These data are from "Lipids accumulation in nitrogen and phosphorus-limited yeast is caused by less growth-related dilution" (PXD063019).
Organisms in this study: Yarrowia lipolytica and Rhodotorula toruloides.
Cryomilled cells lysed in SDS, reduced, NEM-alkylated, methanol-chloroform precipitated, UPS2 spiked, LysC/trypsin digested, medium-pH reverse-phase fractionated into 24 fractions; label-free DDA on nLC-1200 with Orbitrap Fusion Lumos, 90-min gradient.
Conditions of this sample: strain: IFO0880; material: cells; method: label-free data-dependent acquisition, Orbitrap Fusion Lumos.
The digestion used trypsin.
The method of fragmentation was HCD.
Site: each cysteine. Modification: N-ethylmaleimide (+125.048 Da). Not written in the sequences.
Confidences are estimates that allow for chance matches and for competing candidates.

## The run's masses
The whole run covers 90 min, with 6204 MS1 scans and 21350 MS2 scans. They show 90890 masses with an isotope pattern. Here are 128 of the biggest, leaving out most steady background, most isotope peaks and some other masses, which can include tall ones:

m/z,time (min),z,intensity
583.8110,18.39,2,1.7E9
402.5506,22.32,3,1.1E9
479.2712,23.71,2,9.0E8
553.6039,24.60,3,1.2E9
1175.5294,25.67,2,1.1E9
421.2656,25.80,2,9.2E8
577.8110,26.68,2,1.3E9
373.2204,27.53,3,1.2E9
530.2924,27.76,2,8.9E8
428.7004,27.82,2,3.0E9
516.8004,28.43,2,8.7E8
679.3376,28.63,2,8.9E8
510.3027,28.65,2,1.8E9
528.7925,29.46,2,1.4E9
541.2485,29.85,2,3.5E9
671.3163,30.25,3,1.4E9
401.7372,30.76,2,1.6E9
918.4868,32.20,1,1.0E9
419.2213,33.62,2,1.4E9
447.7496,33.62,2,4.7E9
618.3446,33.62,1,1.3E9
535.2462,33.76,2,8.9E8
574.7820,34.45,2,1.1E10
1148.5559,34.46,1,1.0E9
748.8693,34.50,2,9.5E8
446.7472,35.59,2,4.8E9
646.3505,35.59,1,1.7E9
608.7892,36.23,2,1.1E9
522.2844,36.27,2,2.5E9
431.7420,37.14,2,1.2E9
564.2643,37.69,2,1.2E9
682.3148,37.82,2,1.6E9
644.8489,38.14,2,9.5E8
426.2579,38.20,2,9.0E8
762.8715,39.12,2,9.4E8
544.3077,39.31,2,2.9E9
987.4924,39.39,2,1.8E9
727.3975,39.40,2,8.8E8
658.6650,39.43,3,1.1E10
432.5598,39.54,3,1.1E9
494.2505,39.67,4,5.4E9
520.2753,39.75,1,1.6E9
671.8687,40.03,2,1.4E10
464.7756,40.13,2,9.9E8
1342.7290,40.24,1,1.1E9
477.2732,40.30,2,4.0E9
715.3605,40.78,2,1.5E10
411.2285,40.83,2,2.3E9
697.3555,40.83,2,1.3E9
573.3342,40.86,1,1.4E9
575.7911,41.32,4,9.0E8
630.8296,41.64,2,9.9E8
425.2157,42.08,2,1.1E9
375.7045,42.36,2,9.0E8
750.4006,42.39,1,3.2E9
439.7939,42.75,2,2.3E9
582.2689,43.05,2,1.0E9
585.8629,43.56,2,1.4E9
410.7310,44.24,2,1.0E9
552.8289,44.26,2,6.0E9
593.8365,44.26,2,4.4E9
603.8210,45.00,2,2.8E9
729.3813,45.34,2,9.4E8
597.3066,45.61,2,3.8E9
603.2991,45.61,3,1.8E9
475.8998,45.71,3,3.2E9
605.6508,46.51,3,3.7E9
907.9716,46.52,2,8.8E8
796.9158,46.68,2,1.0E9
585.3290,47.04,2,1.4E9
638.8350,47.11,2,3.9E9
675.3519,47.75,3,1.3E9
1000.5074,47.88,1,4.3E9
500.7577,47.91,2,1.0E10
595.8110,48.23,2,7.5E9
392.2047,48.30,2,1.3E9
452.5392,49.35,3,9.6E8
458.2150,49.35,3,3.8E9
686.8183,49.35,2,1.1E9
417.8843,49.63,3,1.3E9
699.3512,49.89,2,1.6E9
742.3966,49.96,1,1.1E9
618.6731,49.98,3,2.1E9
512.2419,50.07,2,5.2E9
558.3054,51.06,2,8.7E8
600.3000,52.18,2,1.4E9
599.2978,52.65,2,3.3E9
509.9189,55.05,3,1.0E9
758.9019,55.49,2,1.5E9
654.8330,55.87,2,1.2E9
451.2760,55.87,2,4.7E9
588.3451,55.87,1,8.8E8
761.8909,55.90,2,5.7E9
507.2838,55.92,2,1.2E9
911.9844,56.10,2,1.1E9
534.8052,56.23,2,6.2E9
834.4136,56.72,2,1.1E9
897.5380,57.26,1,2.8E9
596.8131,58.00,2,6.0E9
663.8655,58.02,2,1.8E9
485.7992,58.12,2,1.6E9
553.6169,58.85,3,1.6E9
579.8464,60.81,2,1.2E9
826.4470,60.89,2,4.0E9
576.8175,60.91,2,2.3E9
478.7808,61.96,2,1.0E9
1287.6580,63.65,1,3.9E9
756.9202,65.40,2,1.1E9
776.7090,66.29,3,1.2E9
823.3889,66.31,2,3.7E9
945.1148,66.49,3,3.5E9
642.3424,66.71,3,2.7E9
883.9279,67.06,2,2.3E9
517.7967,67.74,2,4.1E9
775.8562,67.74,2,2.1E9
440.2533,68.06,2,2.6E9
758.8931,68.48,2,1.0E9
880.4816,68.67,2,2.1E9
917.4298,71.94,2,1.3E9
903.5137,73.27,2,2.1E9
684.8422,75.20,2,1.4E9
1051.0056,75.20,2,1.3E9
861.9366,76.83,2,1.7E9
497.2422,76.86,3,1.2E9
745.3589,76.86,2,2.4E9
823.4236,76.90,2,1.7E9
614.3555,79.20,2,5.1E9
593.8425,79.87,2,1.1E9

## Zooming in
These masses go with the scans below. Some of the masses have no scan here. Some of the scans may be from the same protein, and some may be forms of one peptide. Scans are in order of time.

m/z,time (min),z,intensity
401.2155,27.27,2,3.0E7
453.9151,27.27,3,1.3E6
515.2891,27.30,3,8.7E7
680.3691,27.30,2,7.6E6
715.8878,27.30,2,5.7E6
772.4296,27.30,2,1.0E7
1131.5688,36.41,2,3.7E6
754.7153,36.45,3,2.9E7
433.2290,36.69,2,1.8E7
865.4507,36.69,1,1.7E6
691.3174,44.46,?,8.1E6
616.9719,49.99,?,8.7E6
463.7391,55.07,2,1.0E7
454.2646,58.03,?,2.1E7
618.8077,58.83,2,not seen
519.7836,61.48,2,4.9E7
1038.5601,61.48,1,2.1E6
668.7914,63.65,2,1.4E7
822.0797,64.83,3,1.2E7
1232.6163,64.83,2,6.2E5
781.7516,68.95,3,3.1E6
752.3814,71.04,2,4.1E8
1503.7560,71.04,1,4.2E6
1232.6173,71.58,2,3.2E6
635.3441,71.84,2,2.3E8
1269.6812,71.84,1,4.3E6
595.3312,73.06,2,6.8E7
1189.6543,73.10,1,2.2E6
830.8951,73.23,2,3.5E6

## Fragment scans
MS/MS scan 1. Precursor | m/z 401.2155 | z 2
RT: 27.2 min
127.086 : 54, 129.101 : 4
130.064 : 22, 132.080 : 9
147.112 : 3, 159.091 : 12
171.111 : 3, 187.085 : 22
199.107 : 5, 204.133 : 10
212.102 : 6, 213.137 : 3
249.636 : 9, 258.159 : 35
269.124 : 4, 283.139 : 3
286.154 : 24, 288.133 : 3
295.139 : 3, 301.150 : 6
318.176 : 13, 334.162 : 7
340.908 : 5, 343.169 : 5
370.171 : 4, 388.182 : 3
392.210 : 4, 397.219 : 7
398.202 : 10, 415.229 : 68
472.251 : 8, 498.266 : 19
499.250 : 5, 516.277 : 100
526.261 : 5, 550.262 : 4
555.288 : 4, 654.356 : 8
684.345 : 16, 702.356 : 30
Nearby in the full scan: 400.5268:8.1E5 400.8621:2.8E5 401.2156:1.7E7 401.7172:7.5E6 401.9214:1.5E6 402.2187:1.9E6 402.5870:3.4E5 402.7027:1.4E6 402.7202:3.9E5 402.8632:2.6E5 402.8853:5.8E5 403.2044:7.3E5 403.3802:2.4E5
Candidate peptides: {"VWTPNGK": "99%"}
From: Pre-mRNA-processing factor 19 (FGENESH: predicted gene_1.769, A0A0K3C7T7)
Labelled peaks:
516.277  y5
415.229  y4
258.159  a2
702.356  y6
286.154  b2
498.266  y5-18
684.345  y6-18
318.176  y3
159.091  imm(W)
398.202  y4-17
204.133  y2
249.636  y5-18^2+
397.219  y4-18
301.150  y3-17
212.102  internal-PN
343.169  y6-17^2+
499.250  y5-17
199.107  internal-TP
392.210  precursor-18^2+
129.101  y1-18
269.124  internal-PNG
370.171  internal-TPNG
171.111  internal-TP-28
288.133  internal-WT
147.112  y1

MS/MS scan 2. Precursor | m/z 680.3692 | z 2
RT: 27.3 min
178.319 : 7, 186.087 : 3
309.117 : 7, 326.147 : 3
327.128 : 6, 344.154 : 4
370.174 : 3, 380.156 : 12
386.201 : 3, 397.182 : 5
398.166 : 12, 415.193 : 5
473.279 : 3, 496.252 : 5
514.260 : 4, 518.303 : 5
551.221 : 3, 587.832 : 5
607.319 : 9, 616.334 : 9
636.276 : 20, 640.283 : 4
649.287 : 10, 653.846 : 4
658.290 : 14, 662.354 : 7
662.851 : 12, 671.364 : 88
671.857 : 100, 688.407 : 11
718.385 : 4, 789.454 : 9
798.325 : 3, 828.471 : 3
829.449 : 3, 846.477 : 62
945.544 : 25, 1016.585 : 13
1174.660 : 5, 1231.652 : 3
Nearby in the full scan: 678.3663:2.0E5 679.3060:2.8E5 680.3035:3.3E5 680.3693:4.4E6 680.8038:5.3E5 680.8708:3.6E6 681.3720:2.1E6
Candidate peptides: {"QGGTAVGTGLNTRK": "99%"}
From: fumarate hydratase (FGENESH: predicted gene_5.217, A0A0K3CHZ0)
Labelled peaks:
671.857  precursor-17^2+
671.364  precursor-18^2+
846.477  y8
945.544  y9
1016.585  y10
398.166  b5-17
688.407  y6
789.454  y7
607.319  b13^2+
616.334  y13^2+
327.128  b4-17
496.252  b6-18
587.832  y12^2+
518.303  y4
415.193  b5
397.182  b5-18
1174.660  y12
514.260  b6
344.154  b4
386.201  internal-TGLN
186.087  b2
473.279  y9^2+
828.471  y8-18
326.147  b4-18
829.449  y8-17

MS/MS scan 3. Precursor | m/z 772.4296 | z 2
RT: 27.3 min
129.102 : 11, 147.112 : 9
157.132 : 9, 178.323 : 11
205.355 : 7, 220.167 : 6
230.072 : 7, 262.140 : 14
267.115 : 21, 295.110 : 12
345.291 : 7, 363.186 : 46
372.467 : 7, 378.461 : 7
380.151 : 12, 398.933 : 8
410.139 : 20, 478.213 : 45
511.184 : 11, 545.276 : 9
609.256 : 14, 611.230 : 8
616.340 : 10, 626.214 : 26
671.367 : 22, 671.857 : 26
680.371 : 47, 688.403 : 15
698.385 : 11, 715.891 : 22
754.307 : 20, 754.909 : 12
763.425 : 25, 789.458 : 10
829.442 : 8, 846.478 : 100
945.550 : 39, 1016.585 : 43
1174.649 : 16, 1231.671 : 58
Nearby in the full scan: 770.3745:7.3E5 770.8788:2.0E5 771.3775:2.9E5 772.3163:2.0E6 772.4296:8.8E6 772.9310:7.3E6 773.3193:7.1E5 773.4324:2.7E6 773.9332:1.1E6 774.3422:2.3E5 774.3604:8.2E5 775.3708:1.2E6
Relative to scan 2, the neutral mass is about 184.12 Da heavier. The two peak together, so the shorter may have broken off the longer in the ion source. Shared peaks include scan 2's y6, y7, y8, y9, y10, y12 and y13^2+. Shifted by that mass: scan 2's b6 to 698.385 (b8 here).
Candidate peptides: {"LAQGGTAVGTGLNTRK": "99%"}
From: fumarate hydratase (FGENESH: predicted gene_5.217, A0A0K3CHZ0)
Labelled peaks:
846.478  y8
1231.671  y13
680.371  y14^2+
1016.585  y10
945.550  y9
671.857  y14-17^2+
763.425  precursor-18^2+
671.367  y14-18^2+
715.891  y15^2+
1174.649  y12
688.403  y6
129.102  y1-18
698.385  b8
616.340  y13^2+
789.458  y7
157.132  a2
147.112  y1
829.442  y8-17

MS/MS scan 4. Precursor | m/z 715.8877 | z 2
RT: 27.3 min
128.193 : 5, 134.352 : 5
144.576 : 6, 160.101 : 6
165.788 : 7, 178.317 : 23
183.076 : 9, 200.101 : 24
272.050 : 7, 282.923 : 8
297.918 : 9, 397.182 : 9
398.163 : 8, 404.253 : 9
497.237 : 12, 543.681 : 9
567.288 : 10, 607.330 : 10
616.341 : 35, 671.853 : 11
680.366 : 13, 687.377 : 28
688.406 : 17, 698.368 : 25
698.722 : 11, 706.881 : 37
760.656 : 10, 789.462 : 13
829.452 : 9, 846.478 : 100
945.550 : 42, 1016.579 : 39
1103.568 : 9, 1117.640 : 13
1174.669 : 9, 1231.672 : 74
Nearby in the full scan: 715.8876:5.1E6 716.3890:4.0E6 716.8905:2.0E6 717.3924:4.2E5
Against scan 2, the neutral mass is about 71.04 Da heavier. The two peak together, so the shorter may have broken off the longer in the ion source. The peaks in common include scan 2's y6, y7, y8, y9, y10, y12 and y13^2+.
Candidate peptides: {"AQGGTAVGTGLNTRK": "99%"}
From: fumarate hydratase (FGENESH: predicted gene_5.217, A0A0K3CHZ0)
Labelled peaks:
846.478  y8
1231.672  y13
945.550  y9
1016.579  y10
706.881  precursor-18^2+
616.341  y13^2+
200.101  b2
688.406  y6
680.366  y14^2+
1117.640  y11
789.462  y7
671.853  y14-17^2+
607.330  y13-18^2+
567.288  b7-18
1174.669  y12
183.076  b2-17
829.452  y8-17
397.182  b5-18
398.163  b5-17

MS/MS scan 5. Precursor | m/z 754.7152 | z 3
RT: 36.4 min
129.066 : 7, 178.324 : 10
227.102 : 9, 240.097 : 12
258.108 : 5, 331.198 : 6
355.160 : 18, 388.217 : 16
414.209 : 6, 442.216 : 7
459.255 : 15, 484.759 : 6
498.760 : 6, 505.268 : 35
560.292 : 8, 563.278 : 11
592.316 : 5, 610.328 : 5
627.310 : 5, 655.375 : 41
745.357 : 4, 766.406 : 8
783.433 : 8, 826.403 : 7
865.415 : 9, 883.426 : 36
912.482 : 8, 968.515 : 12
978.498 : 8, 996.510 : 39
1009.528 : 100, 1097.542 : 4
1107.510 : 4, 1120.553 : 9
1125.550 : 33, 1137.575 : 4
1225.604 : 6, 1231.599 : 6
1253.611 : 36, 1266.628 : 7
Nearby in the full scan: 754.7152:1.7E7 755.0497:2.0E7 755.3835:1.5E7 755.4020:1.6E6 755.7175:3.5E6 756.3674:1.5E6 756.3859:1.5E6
Candidate peptides: {"EQRPVSEGIEQPEQPVAGPSK": "99%"}
From: Phosphatidylserine decarboxylase proenzyme 1, mitochondrial (PSD1, A0A061BR56)
Labelled peaks:
1009.528  y10
655.375  y7
996.510  b9
883.426  b8
1253.611  b11
505.268  y10^2+
1125.550  b10
355.160  internal-EQP
388.217  y4
459.255  y5
240.097  b2-18
968.515  a9
563.278  b10^2+
1120.553  y11-17
865.415  b8-18
227.102  internal-PE
978.498  b9-18
783.433  y8
560.292  y11-18^2+
912.482  y9
766.406  y8-17
1266.628  y12
442.216  b8^2+
826.403  b7
129.066  internal-AG
331.198  y3
414.209  b3
498.760  b9^2+
592.316  b5-18
610.328  b5
258.108  b2
627.310  b11^2+

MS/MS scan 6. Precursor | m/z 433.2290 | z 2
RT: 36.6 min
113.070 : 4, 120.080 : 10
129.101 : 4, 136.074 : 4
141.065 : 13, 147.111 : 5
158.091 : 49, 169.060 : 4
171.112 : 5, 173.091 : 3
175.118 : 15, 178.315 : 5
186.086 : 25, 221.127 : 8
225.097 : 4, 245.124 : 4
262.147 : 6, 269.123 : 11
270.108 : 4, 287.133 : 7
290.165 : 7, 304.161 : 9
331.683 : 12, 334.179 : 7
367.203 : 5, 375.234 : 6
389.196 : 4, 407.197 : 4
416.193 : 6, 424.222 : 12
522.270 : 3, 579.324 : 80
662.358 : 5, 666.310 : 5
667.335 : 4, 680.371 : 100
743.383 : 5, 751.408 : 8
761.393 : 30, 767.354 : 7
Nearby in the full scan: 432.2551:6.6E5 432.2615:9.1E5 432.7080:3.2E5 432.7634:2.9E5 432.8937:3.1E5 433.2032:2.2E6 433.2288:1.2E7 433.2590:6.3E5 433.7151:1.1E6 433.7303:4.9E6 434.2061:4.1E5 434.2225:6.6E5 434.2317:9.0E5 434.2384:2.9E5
Candidate peptides: {"NATFGLSR": "99%"}
From: RHTO0S22e02014g1_1 (RHTO0S_22e02014g, A0A061BGF8)
Labelled peaks:
680.371  y6
579.324  y5
158.091  a2
186.086  b2
175.118  y1
331.683  y6-18^2+
424.222  precursor-18^2+
269.123  b3-18
120.080  imm(F)
751.408  y7
287.133  b3
290.165  y5^2+
262.147  y2
375.234  y3
416.193  b4-18
367.203  y7-18^2+
662.358  y6-18
171.112  internal-GL
169.060  b2-17
270.108  b3-17
245.124  y2-17
173.091  internal-AT

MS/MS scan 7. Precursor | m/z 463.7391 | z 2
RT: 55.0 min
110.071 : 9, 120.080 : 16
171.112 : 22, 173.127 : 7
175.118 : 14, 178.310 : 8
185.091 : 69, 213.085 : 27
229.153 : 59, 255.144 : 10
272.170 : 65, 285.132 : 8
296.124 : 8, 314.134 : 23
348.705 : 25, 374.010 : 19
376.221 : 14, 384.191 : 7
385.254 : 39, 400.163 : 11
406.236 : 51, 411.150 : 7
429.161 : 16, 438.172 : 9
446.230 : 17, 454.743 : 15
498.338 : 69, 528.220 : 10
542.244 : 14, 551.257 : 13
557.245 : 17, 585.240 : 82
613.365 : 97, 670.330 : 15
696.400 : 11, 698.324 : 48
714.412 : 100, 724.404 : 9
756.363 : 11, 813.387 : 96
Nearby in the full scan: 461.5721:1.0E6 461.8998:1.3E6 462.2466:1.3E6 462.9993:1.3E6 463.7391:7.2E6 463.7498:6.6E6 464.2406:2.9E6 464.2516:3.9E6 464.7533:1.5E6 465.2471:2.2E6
Candidate peptides: {"IGQDHFPL": "90%"}
From: fumarate hydratase (FGENESH: predicted gene_5.217, A0A0K3CHZ0)
Labelled peaks:
813.387  y7
229.153  y2
698.324  b6
171.112  b2
120.080  imm(F)
670.330  a6
376.221  y3
551.257  b5
400.163  internal-DHF
756.363  y6
528.220  internal-QDHF
438.172  internal-GQDH
110.071  imm(H)

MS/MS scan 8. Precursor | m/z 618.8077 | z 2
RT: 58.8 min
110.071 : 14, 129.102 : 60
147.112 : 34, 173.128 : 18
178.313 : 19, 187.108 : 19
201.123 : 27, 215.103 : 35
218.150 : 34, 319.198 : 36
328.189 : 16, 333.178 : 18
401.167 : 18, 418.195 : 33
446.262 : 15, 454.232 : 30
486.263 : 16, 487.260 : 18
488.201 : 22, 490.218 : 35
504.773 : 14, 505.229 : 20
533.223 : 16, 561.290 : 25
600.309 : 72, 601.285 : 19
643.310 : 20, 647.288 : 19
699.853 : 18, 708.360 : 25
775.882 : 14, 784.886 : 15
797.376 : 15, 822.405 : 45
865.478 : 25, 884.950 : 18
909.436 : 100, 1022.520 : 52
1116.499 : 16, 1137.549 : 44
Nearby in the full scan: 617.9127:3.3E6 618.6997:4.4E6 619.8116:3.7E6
Candidate peptides: {"VDLSNFEVDAK": "99%"}
From: RHTO0S22e02014g1_1 (RHTO0S_22e02014g, A0A061BGF8)
Labelled peaks:
909.436  y8
129.102  y1-18
1022.520  y9
822.405  y7
1137.549  y10
215.103  b2
147.112  y1
218.150  y2
201.123  y2-17
561.290  y5
708.360  y6
187.108  a2
333.178  y3
328.189  b3

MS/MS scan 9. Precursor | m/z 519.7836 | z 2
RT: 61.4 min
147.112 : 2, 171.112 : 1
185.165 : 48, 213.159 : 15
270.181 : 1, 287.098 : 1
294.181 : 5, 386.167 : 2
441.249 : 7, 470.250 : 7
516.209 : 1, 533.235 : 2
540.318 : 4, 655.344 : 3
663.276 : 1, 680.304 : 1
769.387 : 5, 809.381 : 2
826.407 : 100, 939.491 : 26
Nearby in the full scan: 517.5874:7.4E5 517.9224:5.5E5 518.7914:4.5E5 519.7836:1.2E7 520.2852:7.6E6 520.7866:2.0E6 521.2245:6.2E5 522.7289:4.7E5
Candidate peptides: {"VLGNDVFFK": "99%"}
From: RHTO0S06e07822g1_1 (RHTO0S_06e07822g, A0A061B4H1)
Labelled peaks:
826.407  y7
185.165  a2
939.491  y8
213.159  b2
441.249  y3
470.250  y8^2+
294.181  y2
769.387  y6
540.318  y4
655.344  y5
147.112  y1
386.167  internal-GNDV
809.381  y7-17
287.098  internal-GND
270.181  b3
171.112  internal-LG

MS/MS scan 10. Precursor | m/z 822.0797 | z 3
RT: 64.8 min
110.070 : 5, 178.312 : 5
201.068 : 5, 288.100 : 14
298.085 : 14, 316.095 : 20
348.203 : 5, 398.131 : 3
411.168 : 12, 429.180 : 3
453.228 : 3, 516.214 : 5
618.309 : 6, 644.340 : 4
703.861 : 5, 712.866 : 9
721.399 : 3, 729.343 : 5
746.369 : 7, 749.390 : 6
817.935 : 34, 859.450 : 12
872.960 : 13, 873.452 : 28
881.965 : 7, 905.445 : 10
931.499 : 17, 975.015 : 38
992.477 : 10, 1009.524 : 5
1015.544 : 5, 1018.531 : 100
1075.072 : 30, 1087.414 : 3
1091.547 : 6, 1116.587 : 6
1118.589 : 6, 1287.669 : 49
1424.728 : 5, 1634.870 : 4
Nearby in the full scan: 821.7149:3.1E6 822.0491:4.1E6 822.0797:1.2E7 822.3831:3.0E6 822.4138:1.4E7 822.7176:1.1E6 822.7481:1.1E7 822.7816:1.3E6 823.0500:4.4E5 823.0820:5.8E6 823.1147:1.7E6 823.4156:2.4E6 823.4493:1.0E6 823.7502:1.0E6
Candidate peptides: {"CSISSVQPLHPVVSPAGNVYER": "99%"}
From: Pre-mRNA-processing factor 19 (FGENESH: predicted gene_1.769, A0A0K3C7T7)
Labelled peaks:
1018.531  y19^2+
1287.669  y12
975.015  y18^2+
817.935  y15^2+
1075.072  y20^2+
873.452  y16-17^2+
316.095  b2
931.499  y17^2+
288.100  a2
298.085  b2-18
872.960  y16-18^2+
411.168  b3-18
992.477  y9
905.445  y8
712.866  y13^2+
881.965  y16^2+
1091.547  y10
1118.589  y21^2+
1009.524  y19-18^2+
348.203  internal-PLH
1424.728  y13
201.068  a1
516.214  b4
110.070  imm(H)
703.861  y13-18^2+
1634.870  y15
644.340  y12^2+
453.228  y8^2+
429.180  b3

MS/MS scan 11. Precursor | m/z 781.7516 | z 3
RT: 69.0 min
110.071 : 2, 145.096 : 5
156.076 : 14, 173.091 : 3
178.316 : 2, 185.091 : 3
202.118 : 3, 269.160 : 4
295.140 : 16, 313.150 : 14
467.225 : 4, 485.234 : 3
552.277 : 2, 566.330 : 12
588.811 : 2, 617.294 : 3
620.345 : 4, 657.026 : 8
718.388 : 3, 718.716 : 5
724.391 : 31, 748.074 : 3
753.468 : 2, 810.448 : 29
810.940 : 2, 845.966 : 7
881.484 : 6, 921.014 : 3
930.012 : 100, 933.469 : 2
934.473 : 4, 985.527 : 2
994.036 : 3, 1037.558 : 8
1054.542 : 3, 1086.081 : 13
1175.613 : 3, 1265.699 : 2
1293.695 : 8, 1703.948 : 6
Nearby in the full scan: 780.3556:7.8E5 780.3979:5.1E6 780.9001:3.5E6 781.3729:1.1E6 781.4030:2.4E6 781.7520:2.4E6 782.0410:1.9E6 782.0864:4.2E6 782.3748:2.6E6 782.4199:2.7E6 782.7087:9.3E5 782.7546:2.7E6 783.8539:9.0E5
Candidate peptides: {"TAPSQPAAPPRAPTFTSVPSLLH": "90%"}
From: Pre-mRNA-processing factor 19 (FGENESH: predicted gene_1.769, A0A0K3C7T7)
Labelled peaks:
930.012  y18^2+
724.391  y21^3+
810.448  y15^2+
295.140  internal-PSQ-18
313.150  internal-PSQ
156.076  y1
1086.081  y21^2+
566.330  y5
1037.558  y20^2+
845.966  y16^2+
881.484  y17^2+
145.096  a2
269.160  y2
467.225  b5-18
921.014  y18-18^2+
994.036  y19^2+
485.234  b5
185.091  internal-PS
173.091  b2
748.074  y22^3+
110.071  imm(H)
985.527  y19-17^2+
552.277  internal-PSQPAA

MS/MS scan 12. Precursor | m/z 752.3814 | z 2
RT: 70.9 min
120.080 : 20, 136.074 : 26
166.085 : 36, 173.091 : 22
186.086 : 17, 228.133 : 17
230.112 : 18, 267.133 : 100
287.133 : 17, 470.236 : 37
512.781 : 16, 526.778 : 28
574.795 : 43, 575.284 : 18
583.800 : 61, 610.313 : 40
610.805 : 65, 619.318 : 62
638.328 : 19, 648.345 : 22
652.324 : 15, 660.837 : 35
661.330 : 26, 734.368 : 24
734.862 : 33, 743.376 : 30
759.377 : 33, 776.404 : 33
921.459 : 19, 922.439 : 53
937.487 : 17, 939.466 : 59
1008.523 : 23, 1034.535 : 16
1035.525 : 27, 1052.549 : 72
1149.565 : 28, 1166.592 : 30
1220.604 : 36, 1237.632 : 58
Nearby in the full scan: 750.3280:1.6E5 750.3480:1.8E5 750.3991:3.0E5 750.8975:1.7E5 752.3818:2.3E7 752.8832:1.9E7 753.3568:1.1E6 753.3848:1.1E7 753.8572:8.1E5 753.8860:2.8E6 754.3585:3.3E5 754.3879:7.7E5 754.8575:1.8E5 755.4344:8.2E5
Candidate peptides: {"QTPHLAQYLNATF": "99%"}
From: RHTO0S22e02014g1_1 (RHTO0S_22e02014g, A0A061BGF8)
Labelled peaks:
267.133  y2
1052.549  b9
610.805  b11-17^2+
619.318  b11^2+
583.800  b10^2+
939.466  b8
1237.632  b11
922.439  b8-17
574.795  b10-18^2+
610.313  b11-18^2+
470.236  b8^2+
166.085  y1
1220.604  b11-17
660.837  b12-18^2+
776.404  b7
759.377  b7-17
743.376  precursor-18^2+
1166.592  b10
1149.565  b10-17
526.778  b9^2+
1035.525  b9-17
136.074  imm(Y)
661.330  b12-17^2+
648.345  b6
173.091  internal-AT
120.080  imm(F)
921.459  b8-18
230.112  b2
575.284  b10-17^2+
186.086  internal-NA
228.133  internal-LN
287.133  internal-NAT
1034.535  b9-18

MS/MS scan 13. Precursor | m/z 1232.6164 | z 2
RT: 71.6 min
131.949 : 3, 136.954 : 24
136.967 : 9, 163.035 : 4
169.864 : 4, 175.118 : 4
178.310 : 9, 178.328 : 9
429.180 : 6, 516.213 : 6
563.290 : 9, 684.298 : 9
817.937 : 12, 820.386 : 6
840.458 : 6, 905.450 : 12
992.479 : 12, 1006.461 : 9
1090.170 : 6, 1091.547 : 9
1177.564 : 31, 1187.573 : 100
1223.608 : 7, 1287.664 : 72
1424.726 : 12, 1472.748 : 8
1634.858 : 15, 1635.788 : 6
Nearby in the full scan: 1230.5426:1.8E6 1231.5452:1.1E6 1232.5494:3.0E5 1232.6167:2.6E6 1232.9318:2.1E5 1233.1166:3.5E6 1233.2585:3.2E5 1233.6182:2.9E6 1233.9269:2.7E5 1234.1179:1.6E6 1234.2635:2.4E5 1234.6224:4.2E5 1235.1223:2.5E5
Same neutral mass as scan 10, at another charge, but 7 min later. Recurring here: scan 10's b4, y8, y9, y10, y12, y13, y15 and y15^2+.
Candidate peptides: {"CSISSVQPLHPVVSPAGNVYER": "90%"}
From: Pre-mRNA-processing factor 19 (FGENESH: predicted gene_1.769, A0A0K3C7T7)
Labelled peaks:
1287.664  y12
1177.564  b10
1634.858  y15
1424.726  y13
992.479  y9
905.450  y8
817.937  y15^2+
684.298  b6-18
1091.547  y10
1472.748  b13
1223.608  precursor-18^2+
429.180  b3
516.213  b4
175.118  y1

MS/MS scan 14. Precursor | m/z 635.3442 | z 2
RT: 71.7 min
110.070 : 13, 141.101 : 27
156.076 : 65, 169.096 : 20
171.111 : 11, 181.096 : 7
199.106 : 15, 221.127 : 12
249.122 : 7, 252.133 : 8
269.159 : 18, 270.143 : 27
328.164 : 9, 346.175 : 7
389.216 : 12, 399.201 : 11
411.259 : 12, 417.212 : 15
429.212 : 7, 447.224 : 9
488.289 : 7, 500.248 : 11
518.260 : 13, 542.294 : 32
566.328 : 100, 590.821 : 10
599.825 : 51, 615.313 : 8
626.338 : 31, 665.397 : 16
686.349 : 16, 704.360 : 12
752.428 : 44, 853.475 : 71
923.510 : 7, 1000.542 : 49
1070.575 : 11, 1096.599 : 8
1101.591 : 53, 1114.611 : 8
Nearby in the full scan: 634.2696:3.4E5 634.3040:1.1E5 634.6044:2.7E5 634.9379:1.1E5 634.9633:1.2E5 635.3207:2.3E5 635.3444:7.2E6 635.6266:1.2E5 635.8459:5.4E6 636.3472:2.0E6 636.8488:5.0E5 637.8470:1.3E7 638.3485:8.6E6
Against scan 11, the neutral mass is about 1073.56 Da lighter. Shared peaks include that scan's y1, y2 and y5.
Candidate peptides: {"APTFTSVPSLLH": "99%"}
From: Pre-mRNA-processing factor 19 (FGENESH: predicted gene_1.769, A0A0K3C7T7)
Labelled peaks:
566.328  y5
853.475  y8
156.076  y1
1101.591  y10
599.825  y11^2+
1000.542  y9
752.428  y7
542.294  y10-18^2+
626.338  precursor-18^2+
270.143  b3
141.101  a2
169.096  b2
269.159  y2
686.349  b7-18
665.397  y6
417.212  b4
199.106  internal-PT
110.070  imm(H)
518.260  b5
221.127  internal-TF-28
411.259  internal-PSLL
389.216  a4
704.360  b7
399.201  b4-18
500.248  b5-18
171.111  internal-PT-28
590.821  y11-18^2+
447.224  internal-PTFT
328.164  internal-PTF-18
1096.599  b11-18
252.133  b3-18
1114.611  b11
181.096  internal-PT-18
346.175  internal-PTF
249.122  internal-TF

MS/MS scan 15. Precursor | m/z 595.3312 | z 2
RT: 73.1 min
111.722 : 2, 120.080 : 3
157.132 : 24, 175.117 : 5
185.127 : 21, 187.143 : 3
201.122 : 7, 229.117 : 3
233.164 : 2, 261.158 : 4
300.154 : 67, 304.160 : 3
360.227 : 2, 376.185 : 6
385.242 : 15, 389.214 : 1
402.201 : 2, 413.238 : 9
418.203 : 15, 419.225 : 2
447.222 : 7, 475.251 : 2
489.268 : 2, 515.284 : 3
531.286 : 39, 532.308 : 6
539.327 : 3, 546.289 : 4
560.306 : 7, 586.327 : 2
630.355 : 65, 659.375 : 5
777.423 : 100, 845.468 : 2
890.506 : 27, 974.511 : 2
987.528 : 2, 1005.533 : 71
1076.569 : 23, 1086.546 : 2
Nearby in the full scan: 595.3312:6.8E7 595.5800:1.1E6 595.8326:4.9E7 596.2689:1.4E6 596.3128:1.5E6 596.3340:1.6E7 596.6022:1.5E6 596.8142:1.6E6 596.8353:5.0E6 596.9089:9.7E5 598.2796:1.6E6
Candidate peptides: {"LADLFVLNER": "99%"}
From: Phosphatidylserine decarboxylase proenzyme 1, mitochondrial (PSD1, A0A061BR56)
Labelled peaks:
777.423  y6
1005.533  y8
300.154  b3
630.355  y5
531.286  y4
890.506  y7
157.132  a2
1076.569  y9
185.127  b2
385.242  a4
418.203  y3
413.238  b4
447.222  internal-ADLF
560.306  b5
201.122  internal-DL-28
376.185  internal-DLF
532.308  a5
175.117  y1
659.375  b6
261.158  internal-LF
229.117  internal-DL
120.080  imm(F)
304.160  y2
360.227  internal-LFV
987.528  y8-18
233.164  internal-LF-28
475.251  internal-DLFV
586.327  precursor-18^2+
389.214  y6^2+

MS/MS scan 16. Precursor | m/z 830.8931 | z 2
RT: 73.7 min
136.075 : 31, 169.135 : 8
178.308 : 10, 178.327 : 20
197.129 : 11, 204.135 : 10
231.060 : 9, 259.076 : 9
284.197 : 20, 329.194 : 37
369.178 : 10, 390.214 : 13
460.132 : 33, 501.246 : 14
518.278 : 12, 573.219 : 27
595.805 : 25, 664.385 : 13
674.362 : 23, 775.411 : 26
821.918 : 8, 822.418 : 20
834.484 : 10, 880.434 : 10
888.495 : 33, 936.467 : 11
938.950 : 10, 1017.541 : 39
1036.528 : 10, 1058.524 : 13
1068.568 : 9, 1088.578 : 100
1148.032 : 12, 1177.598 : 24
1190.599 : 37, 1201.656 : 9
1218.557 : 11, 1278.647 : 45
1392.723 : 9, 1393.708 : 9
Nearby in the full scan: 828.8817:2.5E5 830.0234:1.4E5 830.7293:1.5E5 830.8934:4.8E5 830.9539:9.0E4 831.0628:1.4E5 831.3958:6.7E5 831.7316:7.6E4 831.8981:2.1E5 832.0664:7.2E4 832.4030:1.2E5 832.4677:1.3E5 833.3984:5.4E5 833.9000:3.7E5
Candidate peptides: {"N[Deamidated]DDNIAELTGVQWGK": "95%"}
From: Pre-mRNA-processing factor 19 (FGENESH: predicted gene_1.769, A0A0K3C7T7)
Labelled peaks:
1088.578  y10
1017.541  y9
460.132  b4
888.495  y8
573.219  b5
775.411  y7
674.362  y6
501.246  y4-17
390.214  y3
518.278  y4
204.135  y2
231.060  b2
1201.656  y11

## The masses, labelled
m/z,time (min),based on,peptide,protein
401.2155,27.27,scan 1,VWTPNGK,Pre-mRNA-processing factor 19 (A0A0K3C7T7)
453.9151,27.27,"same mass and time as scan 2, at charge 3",QGGTAVGTGLNTRK,fumarate hydratase (A0A0K3CHZ0)
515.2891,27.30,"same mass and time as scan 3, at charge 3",LAQGGTAVGTGLNTRK,fumarate hydratase (A0A0K3CHZ0)
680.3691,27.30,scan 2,QGGTAVGTGLNTRK,fumarate hydratase (A0A0K3CHZ0)
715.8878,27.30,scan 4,AQGGTAVGTGLNTRK,fumarate hydratase (A0A0K3CHZ0)
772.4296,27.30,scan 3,LAQGGTAVGTGLNTRK,fumarate hydratase (A0A0K3CHZ0)
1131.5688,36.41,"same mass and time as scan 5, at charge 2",EQRPVSEGIEQPEQPVAGPSK,PSD1
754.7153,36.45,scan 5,EQRPVSEGIEQPEQPVAGPSK,PSD1
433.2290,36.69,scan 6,NATFGLSR,RHTO0S22e02014g1_1 (A0A061BGF8)
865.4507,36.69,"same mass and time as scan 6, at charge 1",NATFGLSR,RHTO0S22e02014g1_1 (A0A061BGF8)
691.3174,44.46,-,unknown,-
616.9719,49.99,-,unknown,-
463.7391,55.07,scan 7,IGQDHFPL,fumarate hydratase (A0A0K3CHZ0)
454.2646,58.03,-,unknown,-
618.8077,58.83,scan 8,VDLSNFEVDAK,RHTO0S22e02014g1_1 (A0A061BGF8)
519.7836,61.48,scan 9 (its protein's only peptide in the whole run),VLGNDVFFK,RHTO0S06e07822g1_1 (A0A061B4H1) (rests on one peptide)
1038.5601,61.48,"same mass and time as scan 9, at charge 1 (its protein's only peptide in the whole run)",VLGNDVFFK,RHTO0S06e07822g1_1 (A0A061B4H1) (rests on one peptide)
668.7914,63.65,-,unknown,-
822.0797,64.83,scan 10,CSISSVQPLHPVVSPAGNVYER,Pre-mRNA-processing factor 19 (A0A0K3C7T7)
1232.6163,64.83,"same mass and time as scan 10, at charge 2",CSISSVQPLHPVVSPAGNVYER,Pre-mRNA-processing factor 19 (A0A0K3C7T7)
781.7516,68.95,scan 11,TAPSQPAAPPRAPTFTSVPSLLH,Pre-mRNA-processing factor 19 (A0A0K3C7T7)
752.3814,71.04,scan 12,QTPHLAQYLNATF,RHTO0S22e02014g1_1 (A0A061BGF8)
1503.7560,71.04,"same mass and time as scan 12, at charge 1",QTPHLAQYLNATF,RHTO0S22e02014g1_1 (A0A061BGF8)
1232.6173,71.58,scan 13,CSISSVQPLHPVVSPAGNVYER,Pre-mRNA-processing factor 19 (A0A0K3C7T7)
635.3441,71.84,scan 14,APTFTSVPSLLH,Pre-mRNA-processing factor 19 (A0A0K3C7T7)
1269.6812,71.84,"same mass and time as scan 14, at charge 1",APTFTSVPSLLH,Pre-mRNA-processing factor 19 (A0A0K3C7T7)
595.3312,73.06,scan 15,LADLFVLNER,PSD1
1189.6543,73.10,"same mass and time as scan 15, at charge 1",LADLFVLNER,PSD1
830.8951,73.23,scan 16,N[Deamidated]DDNIAELTGVQWGK,Pre-mRNA-processing factor 19 (A0A0K3C7T7)

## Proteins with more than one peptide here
- Scans 1, 10, 11, 13, 14 and 16: 5 peptides of Pre-mRNA-processing factor 19 (FGENESH: predicted gene_1.769, A0A0K3C7T7). These scans cover residues 5-26, 57-79, 293-299 and 493-507 of its 1389 residues.
- Scans 2, 3, 4 and 7: 4 peptides of fumarate hydratase (FGENESH: predicted gene_5.217, A0A0K3CHZ0). These scans cover residues 96-103 and 237-252 of its 477 residues.
- Scans 5 and 15: 2 peptides of Phosphatidylserine decarboxylase proenzyme 1, mitochondrial (PSD1, A0A061BR56). These scans cover residues 97-117 and 446-455 of its 565 residues.
- Scans 6, 8 and 12: 3 peptides of RHTO0S22e02014g1_1 (RHTO0S_22e02014g, A0A061BGF8). These scans cover residues 129-139 and 191-207 of its 216 residues.